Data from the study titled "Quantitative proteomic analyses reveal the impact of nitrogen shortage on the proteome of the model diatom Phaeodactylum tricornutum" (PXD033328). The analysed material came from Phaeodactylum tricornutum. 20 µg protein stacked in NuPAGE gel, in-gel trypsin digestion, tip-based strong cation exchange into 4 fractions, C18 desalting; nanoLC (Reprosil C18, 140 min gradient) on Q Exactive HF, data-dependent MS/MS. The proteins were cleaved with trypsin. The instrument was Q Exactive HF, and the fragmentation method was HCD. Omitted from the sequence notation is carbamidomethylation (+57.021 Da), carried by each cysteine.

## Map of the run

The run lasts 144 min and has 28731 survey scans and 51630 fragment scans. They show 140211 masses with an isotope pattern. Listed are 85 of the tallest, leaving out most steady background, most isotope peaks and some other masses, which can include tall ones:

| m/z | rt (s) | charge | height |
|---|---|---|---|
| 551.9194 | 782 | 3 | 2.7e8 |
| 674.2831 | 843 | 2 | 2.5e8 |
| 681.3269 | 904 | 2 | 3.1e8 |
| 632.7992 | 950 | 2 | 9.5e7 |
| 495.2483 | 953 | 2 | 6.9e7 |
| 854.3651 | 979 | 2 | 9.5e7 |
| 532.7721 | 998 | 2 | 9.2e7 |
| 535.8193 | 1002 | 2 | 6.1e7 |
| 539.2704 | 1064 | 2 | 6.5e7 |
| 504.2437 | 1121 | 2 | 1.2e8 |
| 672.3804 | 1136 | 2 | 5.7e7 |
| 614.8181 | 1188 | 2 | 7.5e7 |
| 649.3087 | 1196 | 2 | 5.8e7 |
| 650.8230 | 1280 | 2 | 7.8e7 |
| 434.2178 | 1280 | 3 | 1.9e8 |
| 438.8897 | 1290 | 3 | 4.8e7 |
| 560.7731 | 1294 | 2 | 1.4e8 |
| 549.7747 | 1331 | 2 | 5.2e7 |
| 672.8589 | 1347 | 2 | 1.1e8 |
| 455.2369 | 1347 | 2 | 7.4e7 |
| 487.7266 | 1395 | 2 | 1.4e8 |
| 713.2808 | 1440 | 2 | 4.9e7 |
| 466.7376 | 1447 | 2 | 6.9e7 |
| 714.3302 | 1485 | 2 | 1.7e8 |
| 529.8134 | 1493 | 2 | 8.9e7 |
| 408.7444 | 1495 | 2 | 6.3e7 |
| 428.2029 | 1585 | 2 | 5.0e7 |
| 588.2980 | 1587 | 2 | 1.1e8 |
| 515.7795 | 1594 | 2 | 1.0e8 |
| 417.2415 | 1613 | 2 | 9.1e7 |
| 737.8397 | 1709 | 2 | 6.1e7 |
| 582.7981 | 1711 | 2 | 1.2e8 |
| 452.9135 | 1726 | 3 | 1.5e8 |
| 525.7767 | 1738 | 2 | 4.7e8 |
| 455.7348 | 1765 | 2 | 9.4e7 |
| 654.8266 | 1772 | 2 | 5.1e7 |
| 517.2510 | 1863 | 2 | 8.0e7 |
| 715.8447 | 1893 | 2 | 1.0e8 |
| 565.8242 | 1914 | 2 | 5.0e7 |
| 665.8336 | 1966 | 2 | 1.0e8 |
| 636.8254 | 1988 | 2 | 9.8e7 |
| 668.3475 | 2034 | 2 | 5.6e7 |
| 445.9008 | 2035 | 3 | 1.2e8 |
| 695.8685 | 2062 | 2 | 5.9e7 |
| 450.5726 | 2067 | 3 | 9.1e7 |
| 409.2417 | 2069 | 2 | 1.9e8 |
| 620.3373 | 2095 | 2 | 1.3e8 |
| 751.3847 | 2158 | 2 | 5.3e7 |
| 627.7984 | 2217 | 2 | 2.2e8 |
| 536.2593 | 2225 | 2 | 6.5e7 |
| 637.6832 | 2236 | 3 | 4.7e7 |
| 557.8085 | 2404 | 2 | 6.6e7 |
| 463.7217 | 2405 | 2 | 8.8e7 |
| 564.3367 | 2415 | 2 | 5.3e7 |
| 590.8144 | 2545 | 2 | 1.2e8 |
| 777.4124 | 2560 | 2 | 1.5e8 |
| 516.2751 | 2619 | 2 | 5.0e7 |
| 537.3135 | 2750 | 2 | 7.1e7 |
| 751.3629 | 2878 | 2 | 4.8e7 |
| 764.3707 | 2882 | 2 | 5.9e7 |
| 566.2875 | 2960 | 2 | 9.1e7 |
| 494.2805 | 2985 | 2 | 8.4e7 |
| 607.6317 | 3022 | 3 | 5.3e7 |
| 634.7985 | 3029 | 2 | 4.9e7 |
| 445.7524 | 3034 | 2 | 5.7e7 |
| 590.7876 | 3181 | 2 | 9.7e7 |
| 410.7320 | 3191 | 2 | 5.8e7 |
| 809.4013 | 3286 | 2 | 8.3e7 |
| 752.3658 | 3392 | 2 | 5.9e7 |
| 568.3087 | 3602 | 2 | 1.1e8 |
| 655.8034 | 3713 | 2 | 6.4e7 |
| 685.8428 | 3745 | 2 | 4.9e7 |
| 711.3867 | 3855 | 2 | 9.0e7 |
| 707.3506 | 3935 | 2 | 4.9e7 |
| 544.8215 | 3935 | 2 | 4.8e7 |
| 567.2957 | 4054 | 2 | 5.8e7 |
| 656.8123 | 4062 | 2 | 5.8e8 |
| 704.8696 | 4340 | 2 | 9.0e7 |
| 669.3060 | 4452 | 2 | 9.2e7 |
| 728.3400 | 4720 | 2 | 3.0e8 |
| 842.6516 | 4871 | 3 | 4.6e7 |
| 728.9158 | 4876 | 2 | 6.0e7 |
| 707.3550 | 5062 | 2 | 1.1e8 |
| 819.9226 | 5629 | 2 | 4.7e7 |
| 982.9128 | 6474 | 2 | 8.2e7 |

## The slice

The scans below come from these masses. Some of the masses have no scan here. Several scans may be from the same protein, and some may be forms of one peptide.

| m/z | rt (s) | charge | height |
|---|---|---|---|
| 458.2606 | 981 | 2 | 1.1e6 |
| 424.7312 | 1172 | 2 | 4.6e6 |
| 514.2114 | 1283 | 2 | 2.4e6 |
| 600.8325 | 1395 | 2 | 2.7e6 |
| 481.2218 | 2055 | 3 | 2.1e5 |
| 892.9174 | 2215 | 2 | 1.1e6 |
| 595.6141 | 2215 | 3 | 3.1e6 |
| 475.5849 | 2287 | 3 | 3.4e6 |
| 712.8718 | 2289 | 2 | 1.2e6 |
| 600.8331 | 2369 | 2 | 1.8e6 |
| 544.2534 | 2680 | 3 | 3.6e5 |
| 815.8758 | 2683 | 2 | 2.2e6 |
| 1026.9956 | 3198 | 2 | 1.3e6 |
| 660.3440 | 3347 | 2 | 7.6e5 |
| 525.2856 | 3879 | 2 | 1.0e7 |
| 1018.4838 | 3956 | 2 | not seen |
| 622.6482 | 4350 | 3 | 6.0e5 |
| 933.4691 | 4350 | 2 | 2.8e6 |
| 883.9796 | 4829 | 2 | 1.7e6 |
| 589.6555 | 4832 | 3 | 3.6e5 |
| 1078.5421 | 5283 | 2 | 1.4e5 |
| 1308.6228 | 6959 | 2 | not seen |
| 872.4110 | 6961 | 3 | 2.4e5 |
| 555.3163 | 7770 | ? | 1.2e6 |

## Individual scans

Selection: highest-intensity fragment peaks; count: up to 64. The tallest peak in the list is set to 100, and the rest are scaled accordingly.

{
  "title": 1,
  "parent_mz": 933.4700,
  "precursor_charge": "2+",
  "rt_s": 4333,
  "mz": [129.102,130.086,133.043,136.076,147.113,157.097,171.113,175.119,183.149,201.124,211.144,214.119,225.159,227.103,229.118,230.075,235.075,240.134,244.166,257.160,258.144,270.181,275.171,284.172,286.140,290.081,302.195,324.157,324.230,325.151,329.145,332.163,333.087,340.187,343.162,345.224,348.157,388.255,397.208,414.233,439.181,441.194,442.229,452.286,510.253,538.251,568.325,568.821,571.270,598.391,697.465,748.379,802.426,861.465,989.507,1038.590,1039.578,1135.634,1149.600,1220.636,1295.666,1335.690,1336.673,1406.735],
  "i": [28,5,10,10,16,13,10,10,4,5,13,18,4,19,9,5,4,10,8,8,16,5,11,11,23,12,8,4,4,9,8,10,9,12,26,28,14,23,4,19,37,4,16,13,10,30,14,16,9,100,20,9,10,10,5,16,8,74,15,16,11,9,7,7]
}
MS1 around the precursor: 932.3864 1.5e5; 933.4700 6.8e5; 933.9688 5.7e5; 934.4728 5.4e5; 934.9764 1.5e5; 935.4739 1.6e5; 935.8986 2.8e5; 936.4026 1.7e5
Peptide matches:
1) GDLGVECPPEDVPLLQK: confident
Fragment annotation: 147.113 -> y1; 275.171 -> y2; 388.255 -> y3; 598.391 -> y5; 697.465 -> y6; 1038.590 -> y9; 1135.634 -> y10; 568.325 -> y10²⁺; 1295.666 -> y11; 286.140 -> b3; 343.162 -> b4; 442.229 -> b5; 571.270 -> b6; 129.102 -> y1-H2O; 130.086 -> y1-NH3; 257.160 -> y2-H2O; 325.151 -> b4-H2O; 258.144 -> a3; 414.233 -> a5; 157.097 -> internal GV; 171.113 -> internal LG; 183.149 -> internal PL-CO; 201.124 -> internal DL-CO; 211.144 -> internal PL; 227.103 -> internal PE; 229.118 -> internal DL; 270.181 -> internal LGV; 290.081 -> internal EC; 324.157 -> internal PPE; 324.230 -> internal PLL; 439.181 -> internal PPED; 452.286 -> internal PLLQ; 538.251 -> internal PPEDV; 133.043 -> imm. C(cam)

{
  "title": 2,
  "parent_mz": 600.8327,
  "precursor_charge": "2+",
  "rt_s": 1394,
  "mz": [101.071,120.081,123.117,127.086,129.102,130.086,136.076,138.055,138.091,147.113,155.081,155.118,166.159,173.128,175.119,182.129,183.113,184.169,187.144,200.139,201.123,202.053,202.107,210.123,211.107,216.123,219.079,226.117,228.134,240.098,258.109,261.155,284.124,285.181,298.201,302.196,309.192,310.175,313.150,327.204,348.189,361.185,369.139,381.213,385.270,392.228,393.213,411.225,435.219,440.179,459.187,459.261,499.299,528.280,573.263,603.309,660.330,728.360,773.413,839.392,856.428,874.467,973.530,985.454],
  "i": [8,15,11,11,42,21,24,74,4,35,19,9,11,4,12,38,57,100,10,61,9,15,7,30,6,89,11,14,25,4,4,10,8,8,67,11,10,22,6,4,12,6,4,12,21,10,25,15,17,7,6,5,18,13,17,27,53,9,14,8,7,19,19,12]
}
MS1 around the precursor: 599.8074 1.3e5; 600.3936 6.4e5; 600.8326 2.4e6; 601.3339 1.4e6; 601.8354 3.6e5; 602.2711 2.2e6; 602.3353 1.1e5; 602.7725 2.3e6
Peptide matches:
1) QVVTLGPASSNK: confident
Fragment annotation: 147.113 -> y1; 261.155 -> y2; 348.189 -> y3; 435.219 -> y4; 603.309 -> y6; 660.330 -> y7; 773.413 -> y8; 874.467 -> y9; 973.530 -> y10; 228.134 -> b2; 327.204 -> b3; 129.102 -> y1-H2O; 130.086 -> y1-NH3; 210.123 -> b2-H2O; 211.107 -> b2-NH3; 309.192 -> b3-H2O; 310.175 -> b3-NH3; 411.225 -> b4-NH3; 101.071 -> a1; 200.139 -> a2; 226.117 -> internal GPA; 313.150 -> internal GPAS

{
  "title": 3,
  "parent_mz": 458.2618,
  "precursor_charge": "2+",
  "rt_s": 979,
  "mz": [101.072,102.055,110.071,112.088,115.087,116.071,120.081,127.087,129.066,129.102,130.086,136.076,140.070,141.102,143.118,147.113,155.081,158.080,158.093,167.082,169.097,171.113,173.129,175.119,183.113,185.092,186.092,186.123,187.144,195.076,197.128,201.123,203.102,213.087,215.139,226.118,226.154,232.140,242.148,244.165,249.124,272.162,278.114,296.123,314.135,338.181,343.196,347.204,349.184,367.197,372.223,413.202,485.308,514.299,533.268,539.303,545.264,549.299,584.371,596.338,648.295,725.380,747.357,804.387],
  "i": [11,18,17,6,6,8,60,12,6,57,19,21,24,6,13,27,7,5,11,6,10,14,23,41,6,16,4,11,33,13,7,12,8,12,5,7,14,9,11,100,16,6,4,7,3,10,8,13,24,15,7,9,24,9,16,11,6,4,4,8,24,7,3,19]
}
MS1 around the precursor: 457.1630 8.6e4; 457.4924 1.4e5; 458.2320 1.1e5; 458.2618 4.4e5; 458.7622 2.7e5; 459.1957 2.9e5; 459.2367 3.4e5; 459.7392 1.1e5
Peptide matches:
1) ETTVAAVPK: confident
Fragment annotation: 147.113 -> y1; 244.165 -> y2; 485.308 -> y5; 584.371 -> y6; 129.102 -> y1-H2O; 130.086 -> y1-NH3; 226.154 -> y2-H2O; 213.087 -> b2-H2O; 314.135 -> b3-H2O; 413.202 -> b4-H2O; 102.055 -> a1; 203.102 -> a2; 242.148 -> internal VAA; 272.162 -> internal TVA; 343.196 -> internal TVAA

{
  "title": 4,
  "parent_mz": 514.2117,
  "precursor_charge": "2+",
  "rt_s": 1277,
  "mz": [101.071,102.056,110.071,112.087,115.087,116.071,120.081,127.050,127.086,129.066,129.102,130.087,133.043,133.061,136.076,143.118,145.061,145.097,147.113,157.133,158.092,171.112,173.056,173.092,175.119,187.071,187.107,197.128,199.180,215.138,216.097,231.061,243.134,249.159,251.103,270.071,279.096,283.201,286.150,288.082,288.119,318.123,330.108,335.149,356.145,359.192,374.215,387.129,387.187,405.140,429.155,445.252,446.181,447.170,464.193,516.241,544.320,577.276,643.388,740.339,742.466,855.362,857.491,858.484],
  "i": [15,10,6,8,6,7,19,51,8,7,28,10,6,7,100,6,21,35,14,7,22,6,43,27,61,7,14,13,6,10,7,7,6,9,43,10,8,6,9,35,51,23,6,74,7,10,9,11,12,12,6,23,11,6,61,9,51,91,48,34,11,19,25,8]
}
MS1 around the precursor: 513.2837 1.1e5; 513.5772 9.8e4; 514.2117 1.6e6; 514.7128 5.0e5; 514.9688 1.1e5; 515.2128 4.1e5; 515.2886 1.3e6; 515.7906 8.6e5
Peptide matches:
1) GDDYLECR: confident
Fragment annotation: 175.119 -> y1; 335.149 -> y2; 464.193 -> y3; 577.276 -> y4; 740.339 -> y5; 855.362 -> y6; 173.056 -> b2; 288.082 -> b3; 158.092 -> y1-NH3; 318.123 -> y2-NH3; 446.181 -> y3-H2O; 447.170 -> y3-NH3; 270.071 -> b3-H2O; 145.061 -> a2; 215.138 -> internal LE-CO; 231.061 -> internal DD; 243.134 -> internal LE; 251.103 -> internal DY-CO; 279.096 -> internal DY; 102.056 -> imm. E; 112.087 -> imm. R-NH3; 133.043 -> imm. C(cam); 136.076 -> imm. Y

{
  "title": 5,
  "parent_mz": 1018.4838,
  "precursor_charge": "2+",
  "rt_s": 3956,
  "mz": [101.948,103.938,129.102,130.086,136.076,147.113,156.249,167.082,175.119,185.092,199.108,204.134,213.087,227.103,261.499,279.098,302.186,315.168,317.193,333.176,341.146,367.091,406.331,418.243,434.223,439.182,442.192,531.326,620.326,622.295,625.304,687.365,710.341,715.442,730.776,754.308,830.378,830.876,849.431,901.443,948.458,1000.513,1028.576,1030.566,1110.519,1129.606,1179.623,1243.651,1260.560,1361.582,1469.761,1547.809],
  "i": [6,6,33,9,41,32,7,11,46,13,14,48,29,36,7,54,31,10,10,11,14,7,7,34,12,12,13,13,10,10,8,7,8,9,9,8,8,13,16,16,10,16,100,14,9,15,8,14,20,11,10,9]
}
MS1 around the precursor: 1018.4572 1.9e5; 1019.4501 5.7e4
Peptide matches:
1) (-17.03)-QNEPDPENTPTDAIITAAR: confident
Fragment annotation: 175.119 -> y1; 317.193 -> y3; 418.243 -> y4; 531.326 -> y5; 715.442 -> y7; 1028.576 -> y10; 1129.606 -> y11; 1243.651 -> y12; 1469.761 -> y14; 341.146 -> internal NEP; 439.182 -> internal EPDP; 442.192 -> internal PENT

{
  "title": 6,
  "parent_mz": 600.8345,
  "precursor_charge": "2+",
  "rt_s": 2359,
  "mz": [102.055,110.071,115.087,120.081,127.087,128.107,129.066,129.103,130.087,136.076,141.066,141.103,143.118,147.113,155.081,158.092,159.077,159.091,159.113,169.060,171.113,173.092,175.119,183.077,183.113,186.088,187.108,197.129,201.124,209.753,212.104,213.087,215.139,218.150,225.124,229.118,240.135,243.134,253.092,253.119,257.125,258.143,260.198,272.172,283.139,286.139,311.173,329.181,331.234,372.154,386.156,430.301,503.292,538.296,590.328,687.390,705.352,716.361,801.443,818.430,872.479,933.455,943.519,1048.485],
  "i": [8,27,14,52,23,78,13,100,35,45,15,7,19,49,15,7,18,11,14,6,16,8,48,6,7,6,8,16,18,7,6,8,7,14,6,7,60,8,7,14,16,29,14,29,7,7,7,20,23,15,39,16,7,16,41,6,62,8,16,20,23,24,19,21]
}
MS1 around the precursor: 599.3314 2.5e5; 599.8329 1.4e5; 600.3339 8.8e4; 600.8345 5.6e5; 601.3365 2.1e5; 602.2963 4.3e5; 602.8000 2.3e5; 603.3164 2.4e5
Peptide matches:
1) ASVAANAADVLAK: confident
Fragment annotation: 147.113 -> y1; 218.150 -> y2; 331.234 -> y3; 430.301 -> y4; 801.443 -> y8; 872.479 -> y9; 943.519 -> y10; 159.077 -> b2; 258.143 -> b3; 329.181 -> b4; 129.103 -> y1-H2O; 130.087 -> y1-NH3; 201.124 -> y2-NH3; 141.066 -> b2-H2O; 240.135 -> b3-H2O; 311.173 -> b4-H2O; 257.125 -> internal AAN; 286.139 -> internal ADV; 372.154 -> internal NAAD

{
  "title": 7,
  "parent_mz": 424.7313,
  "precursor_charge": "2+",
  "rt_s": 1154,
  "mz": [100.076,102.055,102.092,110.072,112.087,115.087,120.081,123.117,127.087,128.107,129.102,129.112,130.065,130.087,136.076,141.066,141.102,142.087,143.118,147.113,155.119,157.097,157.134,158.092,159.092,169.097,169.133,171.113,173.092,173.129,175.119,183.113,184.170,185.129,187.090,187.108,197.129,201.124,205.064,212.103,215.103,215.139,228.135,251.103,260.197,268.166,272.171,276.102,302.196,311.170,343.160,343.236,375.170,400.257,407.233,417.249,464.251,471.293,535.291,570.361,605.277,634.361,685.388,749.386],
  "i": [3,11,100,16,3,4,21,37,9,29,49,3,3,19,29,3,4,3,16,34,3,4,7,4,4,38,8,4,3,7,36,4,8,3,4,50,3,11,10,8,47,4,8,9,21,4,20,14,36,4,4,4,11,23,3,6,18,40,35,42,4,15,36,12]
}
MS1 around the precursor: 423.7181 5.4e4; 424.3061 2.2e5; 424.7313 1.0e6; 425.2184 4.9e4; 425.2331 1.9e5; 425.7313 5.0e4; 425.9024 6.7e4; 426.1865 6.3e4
Peptide matches:
1) VDVAGM(+15.99)IK: confident
Fragment annotation: 147.113 -> y1; 260.197 -> y2; 407.233 -> y3; 464.251 -> y4; 535.291 -> y5; 634.361 -> y6; 749.386 -> y7; 215.103 -> b2; 129.102 -> y1-H2O; 130.087 -> y1-NH3; 343.236 -> y3-CH4SO; 400.257 -> y4-CH4SO; 471.293 -> y5-CH4SO; 570.361 -> y6-CH4SO; 685.388 -> y7-CH4SO; 187.108 -> a2; 228.135 -> internal VAG; 276.102 -> internal AGM(+15.99); 343.160 -> internal DVAG; 375.170 -> internal VAGM(+15.99)

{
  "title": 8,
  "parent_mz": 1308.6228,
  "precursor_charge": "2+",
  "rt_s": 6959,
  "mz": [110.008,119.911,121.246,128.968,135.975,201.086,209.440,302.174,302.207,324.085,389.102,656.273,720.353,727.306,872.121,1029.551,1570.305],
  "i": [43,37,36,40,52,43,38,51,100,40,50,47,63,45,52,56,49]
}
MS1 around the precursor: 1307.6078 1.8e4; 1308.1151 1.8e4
Peptide matches:
1) AEASDVATAIYDGADAIM(+15.99)LSAESAAGK as its M+2 isotope: tentative
Fragment annotation: 720.353 -> y8; 201.086 -> b2; 1029.551 -> y11-CH4SO

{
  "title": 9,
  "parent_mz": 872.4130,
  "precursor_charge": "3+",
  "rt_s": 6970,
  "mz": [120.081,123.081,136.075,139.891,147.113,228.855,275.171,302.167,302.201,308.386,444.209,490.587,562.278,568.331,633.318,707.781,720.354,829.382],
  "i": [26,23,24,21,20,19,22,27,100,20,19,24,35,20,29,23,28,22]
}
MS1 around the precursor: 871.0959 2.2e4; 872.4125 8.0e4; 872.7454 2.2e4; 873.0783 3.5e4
Peptide matches:
1) AEASDVATAIYDGADAIM(+15.99)LSAESAAGK as its M+1 isotope: tentative
Fragment annotation: 147.113 -> y1; 275.171 -> y3; 562.278 -> y6; 633.318 -> y7; 720.354 -> y8; 136.075 -> imm. Y

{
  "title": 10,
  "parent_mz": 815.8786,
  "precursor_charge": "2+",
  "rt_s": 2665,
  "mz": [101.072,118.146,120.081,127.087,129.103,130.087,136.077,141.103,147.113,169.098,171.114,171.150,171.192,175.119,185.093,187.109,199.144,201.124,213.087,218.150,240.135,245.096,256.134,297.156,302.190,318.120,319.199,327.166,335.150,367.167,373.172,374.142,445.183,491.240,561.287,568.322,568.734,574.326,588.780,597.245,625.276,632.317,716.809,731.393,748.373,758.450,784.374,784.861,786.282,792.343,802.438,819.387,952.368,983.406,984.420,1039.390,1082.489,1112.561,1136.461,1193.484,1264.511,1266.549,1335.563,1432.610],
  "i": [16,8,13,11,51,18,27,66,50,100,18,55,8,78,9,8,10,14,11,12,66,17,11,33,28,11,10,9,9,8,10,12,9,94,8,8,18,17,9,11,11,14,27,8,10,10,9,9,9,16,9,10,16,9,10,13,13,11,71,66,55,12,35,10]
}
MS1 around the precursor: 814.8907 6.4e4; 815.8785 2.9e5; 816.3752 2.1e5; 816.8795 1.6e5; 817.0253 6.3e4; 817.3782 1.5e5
Peptide matches:
1) VVPAAGPSCWDGVCR: confident
Fragment annotation: 175.119 -> y1; 335.150 -> y2; 491.240 -> y4; 792.343 -> y6; 952.368 -> y7; 1136.461 -> y9; 568.734 -> y9²⁺; 1193.484 -> y10; 597.245 -> y10²⁺; 1264.511 -> y11; 1335.563 -> y12; 1432.610 -> y13; 716.809 -> y13²⁺; 199.144 -> b2; 318.120 -> y2-NH3; 171.150 -> a2; 141.103 -> internal PA-CO; 169.098 -> internal PA; 185.093 -> internal PS; 240.135 -> internal PAA; 297.156 -> internal PAAG

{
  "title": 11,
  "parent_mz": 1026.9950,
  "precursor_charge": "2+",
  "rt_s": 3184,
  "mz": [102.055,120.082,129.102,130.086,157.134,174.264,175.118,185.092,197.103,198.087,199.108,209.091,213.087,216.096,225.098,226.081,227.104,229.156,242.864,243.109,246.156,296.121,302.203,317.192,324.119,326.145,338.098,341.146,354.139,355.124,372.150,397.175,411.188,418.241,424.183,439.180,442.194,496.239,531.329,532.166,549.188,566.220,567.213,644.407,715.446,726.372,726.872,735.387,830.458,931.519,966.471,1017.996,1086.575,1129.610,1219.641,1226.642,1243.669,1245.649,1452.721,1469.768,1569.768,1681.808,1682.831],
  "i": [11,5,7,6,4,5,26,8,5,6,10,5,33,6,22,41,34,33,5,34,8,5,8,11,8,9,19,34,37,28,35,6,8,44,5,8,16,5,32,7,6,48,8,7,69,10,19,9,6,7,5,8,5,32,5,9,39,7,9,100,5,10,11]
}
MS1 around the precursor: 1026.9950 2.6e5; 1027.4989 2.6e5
Against scan 5, the neutral mass is about 17.02 Da heavier. The peaks in common include scan 5's y1, y3, y4, y5, y7, y11, y12 and y14.
Peptide matches:
1) QNEPDPENTPTDAIITAAR: confident
Fragment annotation: 175.118 -> y1; 246.156 -> y2; 317.192 -> y3; 418.241 -> y4; 531.329 -> y5; 644.407 -> y6; 715.446 -> y7; 830.458 -> y8; 931.519 -> y9; 1129.610 -> y11; 1243.669 -> y12; 1469.768 -> y14; 735.387 -> y14²⁺; 1681.808 -> y16; 243.109 -> b2; 372.150 -> b3; 1226.642 -> y12-NH3; 1452.721 -> y14-NH3; 726.372 -> y14-H2O²⁺; 726.872 -> y14-NH3²⁺; 225.098 -> b2-H2O; 226.081 -> b2-NH3; 354.139 -> b3-H2O; 355.124 -> b3-NH3; 566.220 -> b5-H2O; 567.213 -> b5-NH3; 1017.996 -> precursor-H2O²⁺; 185.092 -> internal PD-CO; 198.087 -> internal NT-H2O; 199.108 -> internal TP; 209.091 -> internal EP-H2O; 213.087 -> internal PD; 216.096 -> internal NT; 227.104 -> internal EP; 341.146 -> internal NEP; 439.180 -> internal EPDP; 442.194 -> internal PENT; 102.055 -> imm. E

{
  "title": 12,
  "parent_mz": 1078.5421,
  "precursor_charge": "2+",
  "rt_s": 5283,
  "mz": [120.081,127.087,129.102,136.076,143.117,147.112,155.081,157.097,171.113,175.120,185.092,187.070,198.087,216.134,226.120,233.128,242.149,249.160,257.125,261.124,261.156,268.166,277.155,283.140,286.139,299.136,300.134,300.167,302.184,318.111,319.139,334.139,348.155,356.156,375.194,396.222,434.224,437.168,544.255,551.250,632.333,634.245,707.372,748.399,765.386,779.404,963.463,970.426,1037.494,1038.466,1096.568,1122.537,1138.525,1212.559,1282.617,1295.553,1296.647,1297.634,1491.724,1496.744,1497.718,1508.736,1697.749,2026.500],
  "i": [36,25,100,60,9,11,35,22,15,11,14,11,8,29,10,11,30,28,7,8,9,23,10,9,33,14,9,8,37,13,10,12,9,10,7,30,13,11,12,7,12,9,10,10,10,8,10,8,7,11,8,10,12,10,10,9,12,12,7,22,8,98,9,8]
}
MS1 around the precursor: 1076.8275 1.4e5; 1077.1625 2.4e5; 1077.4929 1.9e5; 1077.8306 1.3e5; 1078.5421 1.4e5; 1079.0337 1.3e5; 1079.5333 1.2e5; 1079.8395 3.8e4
Peptide matches:
1) VGEFSKPEGEFLELGQSFR: fairly confident
Fragment annotation: 175.120 -> y1; 707.372 -> y6; 1096.568 -> y9; 1282.617 -> y11; 1508.736 -> y13; 157.097 -> b2; 286.139 -> b3; 1491.724 -> y13-NH3; 129.102 -> a2; 334.139 -> internal GEF; 120.081 -> imm. F

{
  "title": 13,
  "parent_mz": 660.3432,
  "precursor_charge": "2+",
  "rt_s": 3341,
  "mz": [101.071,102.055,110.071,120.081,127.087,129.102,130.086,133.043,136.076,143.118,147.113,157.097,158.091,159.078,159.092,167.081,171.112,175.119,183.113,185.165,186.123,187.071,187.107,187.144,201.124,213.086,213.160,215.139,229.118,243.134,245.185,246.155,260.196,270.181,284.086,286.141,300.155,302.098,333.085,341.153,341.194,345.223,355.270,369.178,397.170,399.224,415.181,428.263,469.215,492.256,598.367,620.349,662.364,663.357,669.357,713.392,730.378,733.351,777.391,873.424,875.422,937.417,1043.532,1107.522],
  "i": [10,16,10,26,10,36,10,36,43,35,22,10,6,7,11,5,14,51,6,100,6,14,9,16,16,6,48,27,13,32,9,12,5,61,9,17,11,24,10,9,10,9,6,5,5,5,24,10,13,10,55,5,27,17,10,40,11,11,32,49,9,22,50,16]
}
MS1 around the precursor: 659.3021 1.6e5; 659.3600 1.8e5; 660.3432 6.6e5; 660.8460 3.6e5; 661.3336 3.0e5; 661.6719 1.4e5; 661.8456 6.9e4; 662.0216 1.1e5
Peptide matches:
1) IVGLCN(+0.98)GIM(+15.99)VAR: confident
Fragment annotation: 175.119 -> y1; 246.155 -> y2; 345.223 -> y3; 492.256 -> y4; 662.364 -> y6; 777.391 -> y7; 937.417 -> y8; 469.215 -> y8²⁺; 1107.522 -> y10; 213.160 -> b2; 270.181 -> b3; 158.091 -> y1-NH3; 428.263 -> y4-CH4SO; 598.367 -> y6-CH4SO; 713.392 -> y7-CH4SO; 873.424 -> y8-CH4SO; 1043.532 -> y10-CH4SO; 185.165 -> a2; 286.141 -> internal N(+0.98)GI; 333.085 -> internal CN(+0.98)G; 133.043 -> imm. C(cam)

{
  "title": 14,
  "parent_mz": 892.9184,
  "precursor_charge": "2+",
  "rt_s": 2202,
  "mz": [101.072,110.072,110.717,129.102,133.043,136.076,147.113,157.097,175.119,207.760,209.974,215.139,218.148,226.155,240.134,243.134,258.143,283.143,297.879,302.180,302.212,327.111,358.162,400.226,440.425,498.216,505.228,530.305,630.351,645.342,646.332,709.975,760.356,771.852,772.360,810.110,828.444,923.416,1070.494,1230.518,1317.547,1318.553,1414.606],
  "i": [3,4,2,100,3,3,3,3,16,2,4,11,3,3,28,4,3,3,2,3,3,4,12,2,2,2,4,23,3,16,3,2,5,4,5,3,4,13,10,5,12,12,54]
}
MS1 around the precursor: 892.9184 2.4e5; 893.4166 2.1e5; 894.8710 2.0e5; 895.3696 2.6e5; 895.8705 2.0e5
Peptide matches:
1) IEKPSCFYDDNLQR: confident
Fragment annotation: 175.119 -> y1; 530.305 -> y4; 760.356 -> y6; 923.416 -> y7; 1070.494 -> y8; 1230.518 -> y9; 1317.547 -> y10; 1414.606 -> y11; 771.852 -> y12²⁺; 243.134 -> b2; 215.139 -> a2; 226.155 -> internal KP; 240.134 -> internal EK-H2O; 258.143 -> internal EK; 101.072 -> imm. Q; 133.043 -> imm. C(cam); 136.076 -> imm. Y; 772.360 -> y12²⁺ isotope; 1318.553 -> y10 isotope

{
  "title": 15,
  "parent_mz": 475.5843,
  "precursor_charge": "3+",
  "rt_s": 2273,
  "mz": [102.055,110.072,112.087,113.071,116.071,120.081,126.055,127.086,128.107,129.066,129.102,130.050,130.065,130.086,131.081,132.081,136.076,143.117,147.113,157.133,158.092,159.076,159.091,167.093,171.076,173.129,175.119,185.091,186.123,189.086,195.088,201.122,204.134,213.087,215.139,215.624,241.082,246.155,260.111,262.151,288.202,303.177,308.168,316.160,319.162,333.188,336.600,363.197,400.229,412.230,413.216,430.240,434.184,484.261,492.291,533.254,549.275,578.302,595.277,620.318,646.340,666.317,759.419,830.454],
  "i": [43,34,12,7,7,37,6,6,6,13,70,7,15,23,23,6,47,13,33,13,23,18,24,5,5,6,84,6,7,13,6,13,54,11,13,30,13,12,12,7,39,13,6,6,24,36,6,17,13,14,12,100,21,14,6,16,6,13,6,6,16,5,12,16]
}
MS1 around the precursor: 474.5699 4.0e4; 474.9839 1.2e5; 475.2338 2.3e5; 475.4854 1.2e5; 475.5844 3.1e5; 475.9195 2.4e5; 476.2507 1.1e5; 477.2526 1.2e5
Peptide matches:
1) ASELGHALLVDDGK: confident
Fragment annotation: 147.113 -> y1; 204.134 -> y2; 319.162 -> y3; 434.184 -> y4; 533.254 -> y5; 646.340 -> y6; 759.419 -> y7; 830.454 -> y8; 484.261 -> y9²⁺; 159.076 -> b2; 595.277 -> b6; 666.317 -> b7; 129.102 -> y1-H2O; 130.086 -> y1-NH3; 186.123 -> y2-H2O; 131.081 -> a2; 308.168 -> internal LGH; 102.055 -> imm. E; 110.072 -> imm. H

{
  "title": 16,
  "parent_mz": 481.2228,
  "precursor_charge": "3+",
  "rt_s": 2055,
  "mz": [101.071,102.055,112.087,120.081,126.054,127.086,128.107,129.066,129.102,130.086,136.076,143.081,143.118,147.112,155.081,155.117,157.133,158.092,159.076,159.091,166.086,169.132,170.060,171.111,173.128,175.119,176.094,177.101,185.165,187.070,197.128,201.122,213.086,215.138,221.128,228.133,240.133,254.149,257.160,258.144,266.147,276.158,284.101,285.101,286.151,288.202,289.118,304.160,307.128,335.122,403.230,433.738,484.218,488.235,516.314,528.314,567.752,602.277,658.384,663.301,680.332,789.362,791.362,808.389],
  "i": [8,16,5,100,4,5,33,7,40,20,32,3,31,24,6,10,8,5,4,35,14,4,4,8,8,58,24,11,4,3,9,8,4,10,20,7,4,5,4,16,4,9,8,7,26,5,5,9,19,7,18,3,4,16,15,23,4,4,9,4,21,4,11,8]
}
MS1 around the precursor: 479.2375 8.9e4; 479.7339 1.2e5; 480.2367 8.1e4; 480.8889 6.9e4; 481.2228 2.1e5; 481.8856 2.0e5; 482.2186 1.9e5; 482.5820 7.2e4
Peptide matches: no peptide assigned

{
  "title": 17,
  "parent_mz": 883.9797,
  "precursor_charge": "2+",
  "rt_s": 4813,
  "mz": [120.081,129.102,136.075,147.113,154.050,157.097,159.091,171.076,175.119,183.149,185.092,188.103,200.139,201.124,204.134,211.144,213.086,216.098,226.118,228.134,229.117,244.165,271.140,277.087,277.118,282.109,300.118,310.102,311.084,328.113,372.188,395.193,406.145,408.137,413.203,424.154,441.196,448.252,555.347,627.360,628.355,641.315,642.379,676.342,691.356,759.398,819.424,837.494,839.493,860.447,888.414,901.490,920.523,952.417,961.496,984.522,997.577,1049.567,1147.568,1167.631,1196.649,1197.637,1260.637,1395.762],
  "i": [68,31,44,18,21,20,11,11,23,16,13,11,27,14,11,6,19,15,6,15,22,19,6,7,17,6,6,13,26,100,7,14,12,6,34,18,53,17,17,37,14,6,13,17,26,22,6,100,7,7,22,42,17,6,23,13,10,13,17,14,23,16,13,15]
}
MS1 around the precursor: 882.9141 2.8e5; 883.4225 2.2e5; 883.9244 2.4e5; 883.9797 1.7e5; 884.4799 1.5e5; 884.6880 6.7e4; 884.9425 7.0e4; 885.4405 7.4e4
Peptide matches:
1) GVNTPDSVLEISPLTPK: fairly confident
Fragment annotation: 147.113 -> y1; 244.165 -> y2; 555.347 -> y5; 642.379 -> y6; 1395.762 -> y13; 157.097 -> b2; 271.140 -> b3; 372.188 -> b4; 129.102 -> a2

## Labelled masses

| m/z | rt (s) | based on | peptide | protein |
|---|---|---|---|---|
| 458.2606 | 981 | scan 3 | ETTVAAVPK | PK1 |
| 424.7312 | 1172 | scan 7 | VDVAGM(+15.99)IK | PK1 |
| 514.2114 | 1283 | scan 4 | GDDYLECR | PK1 |
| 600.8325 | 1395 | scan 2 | QVVTLGPASSNK | PK1 |
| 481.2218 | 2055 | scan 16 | not assigned | - |
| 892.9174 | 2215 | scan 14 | IEKPSCFYDDNLQR | PK1 |
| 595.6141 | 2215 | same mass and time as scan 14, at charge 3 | IEKPSCFYDDNLQR | PK1 |
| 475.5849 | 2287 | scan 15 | ASELGHALLVDDGK | PK1 |
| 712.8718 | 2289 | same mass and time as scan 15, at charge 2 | ASELGHALLVDDGK | PK1 |
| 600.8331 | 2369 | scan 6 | ASVAANAADVLAK | PK1 |
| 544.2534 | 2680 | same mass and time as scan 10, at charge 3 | VVPAAGPSCWDGVCR | PK1 |
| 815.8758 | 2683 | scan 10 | VVPAAGPSCWDGVCR | PK1 |
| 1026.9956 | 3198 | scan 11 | QNEPDPENTPTDAIITAAR | PK1 |
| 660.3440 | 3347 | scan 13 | IVGLCN(+0.98)GIM(+15.99)VAR | PK1 |
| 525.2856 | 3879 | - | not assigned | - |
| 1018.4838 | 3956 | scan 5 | (-17.03)-QNEPDPENTPTDAIITAAR | PK1 |
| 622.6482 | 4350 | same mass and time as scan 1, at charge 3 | GDLGVECPPEDVPLLQK | PK1 |
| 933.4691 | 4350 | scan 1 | GDLGVECPPEDVPLLQK | PK1 |
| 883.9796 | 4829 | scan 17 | GVNTPDSVLEISPLTPK | PK1 |
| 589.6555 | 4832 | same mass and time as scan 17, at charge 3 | GVNTPDSVLEISPLTPK | PK1 |
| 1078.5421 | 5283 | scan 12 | VGEFSKPEGEFLELGQSFR | PK1 |
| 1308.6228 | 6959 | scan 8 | AEASDVATAIYDGADAIM(+15.99)LSAESAAGK as its M+2 isotope (uncertain) | PK1, if the peptide is right |
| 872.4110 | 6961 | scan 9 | AEASDVATAIYDGADAIM(+15.99)LSAESAAGK as its M+1 isotope (uncertain) | PK1, if the peptide is right |
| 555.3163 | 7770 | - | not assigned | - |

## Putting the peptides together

- Scans 1, 2, 3, 4, 5, 6, 7, 10, 11, 12, 13, 14, 15 and 17: 13 peptides of Pyruvate kinase (PK1, Q2TSX0). These scans cover residues 111-123, 138-146, 157-168, 225-243, 266-279, 288-303, 307-323, 374-416, 502-520 and 649-663 of its 665 residues. Scans 8 and 9 may belong here too.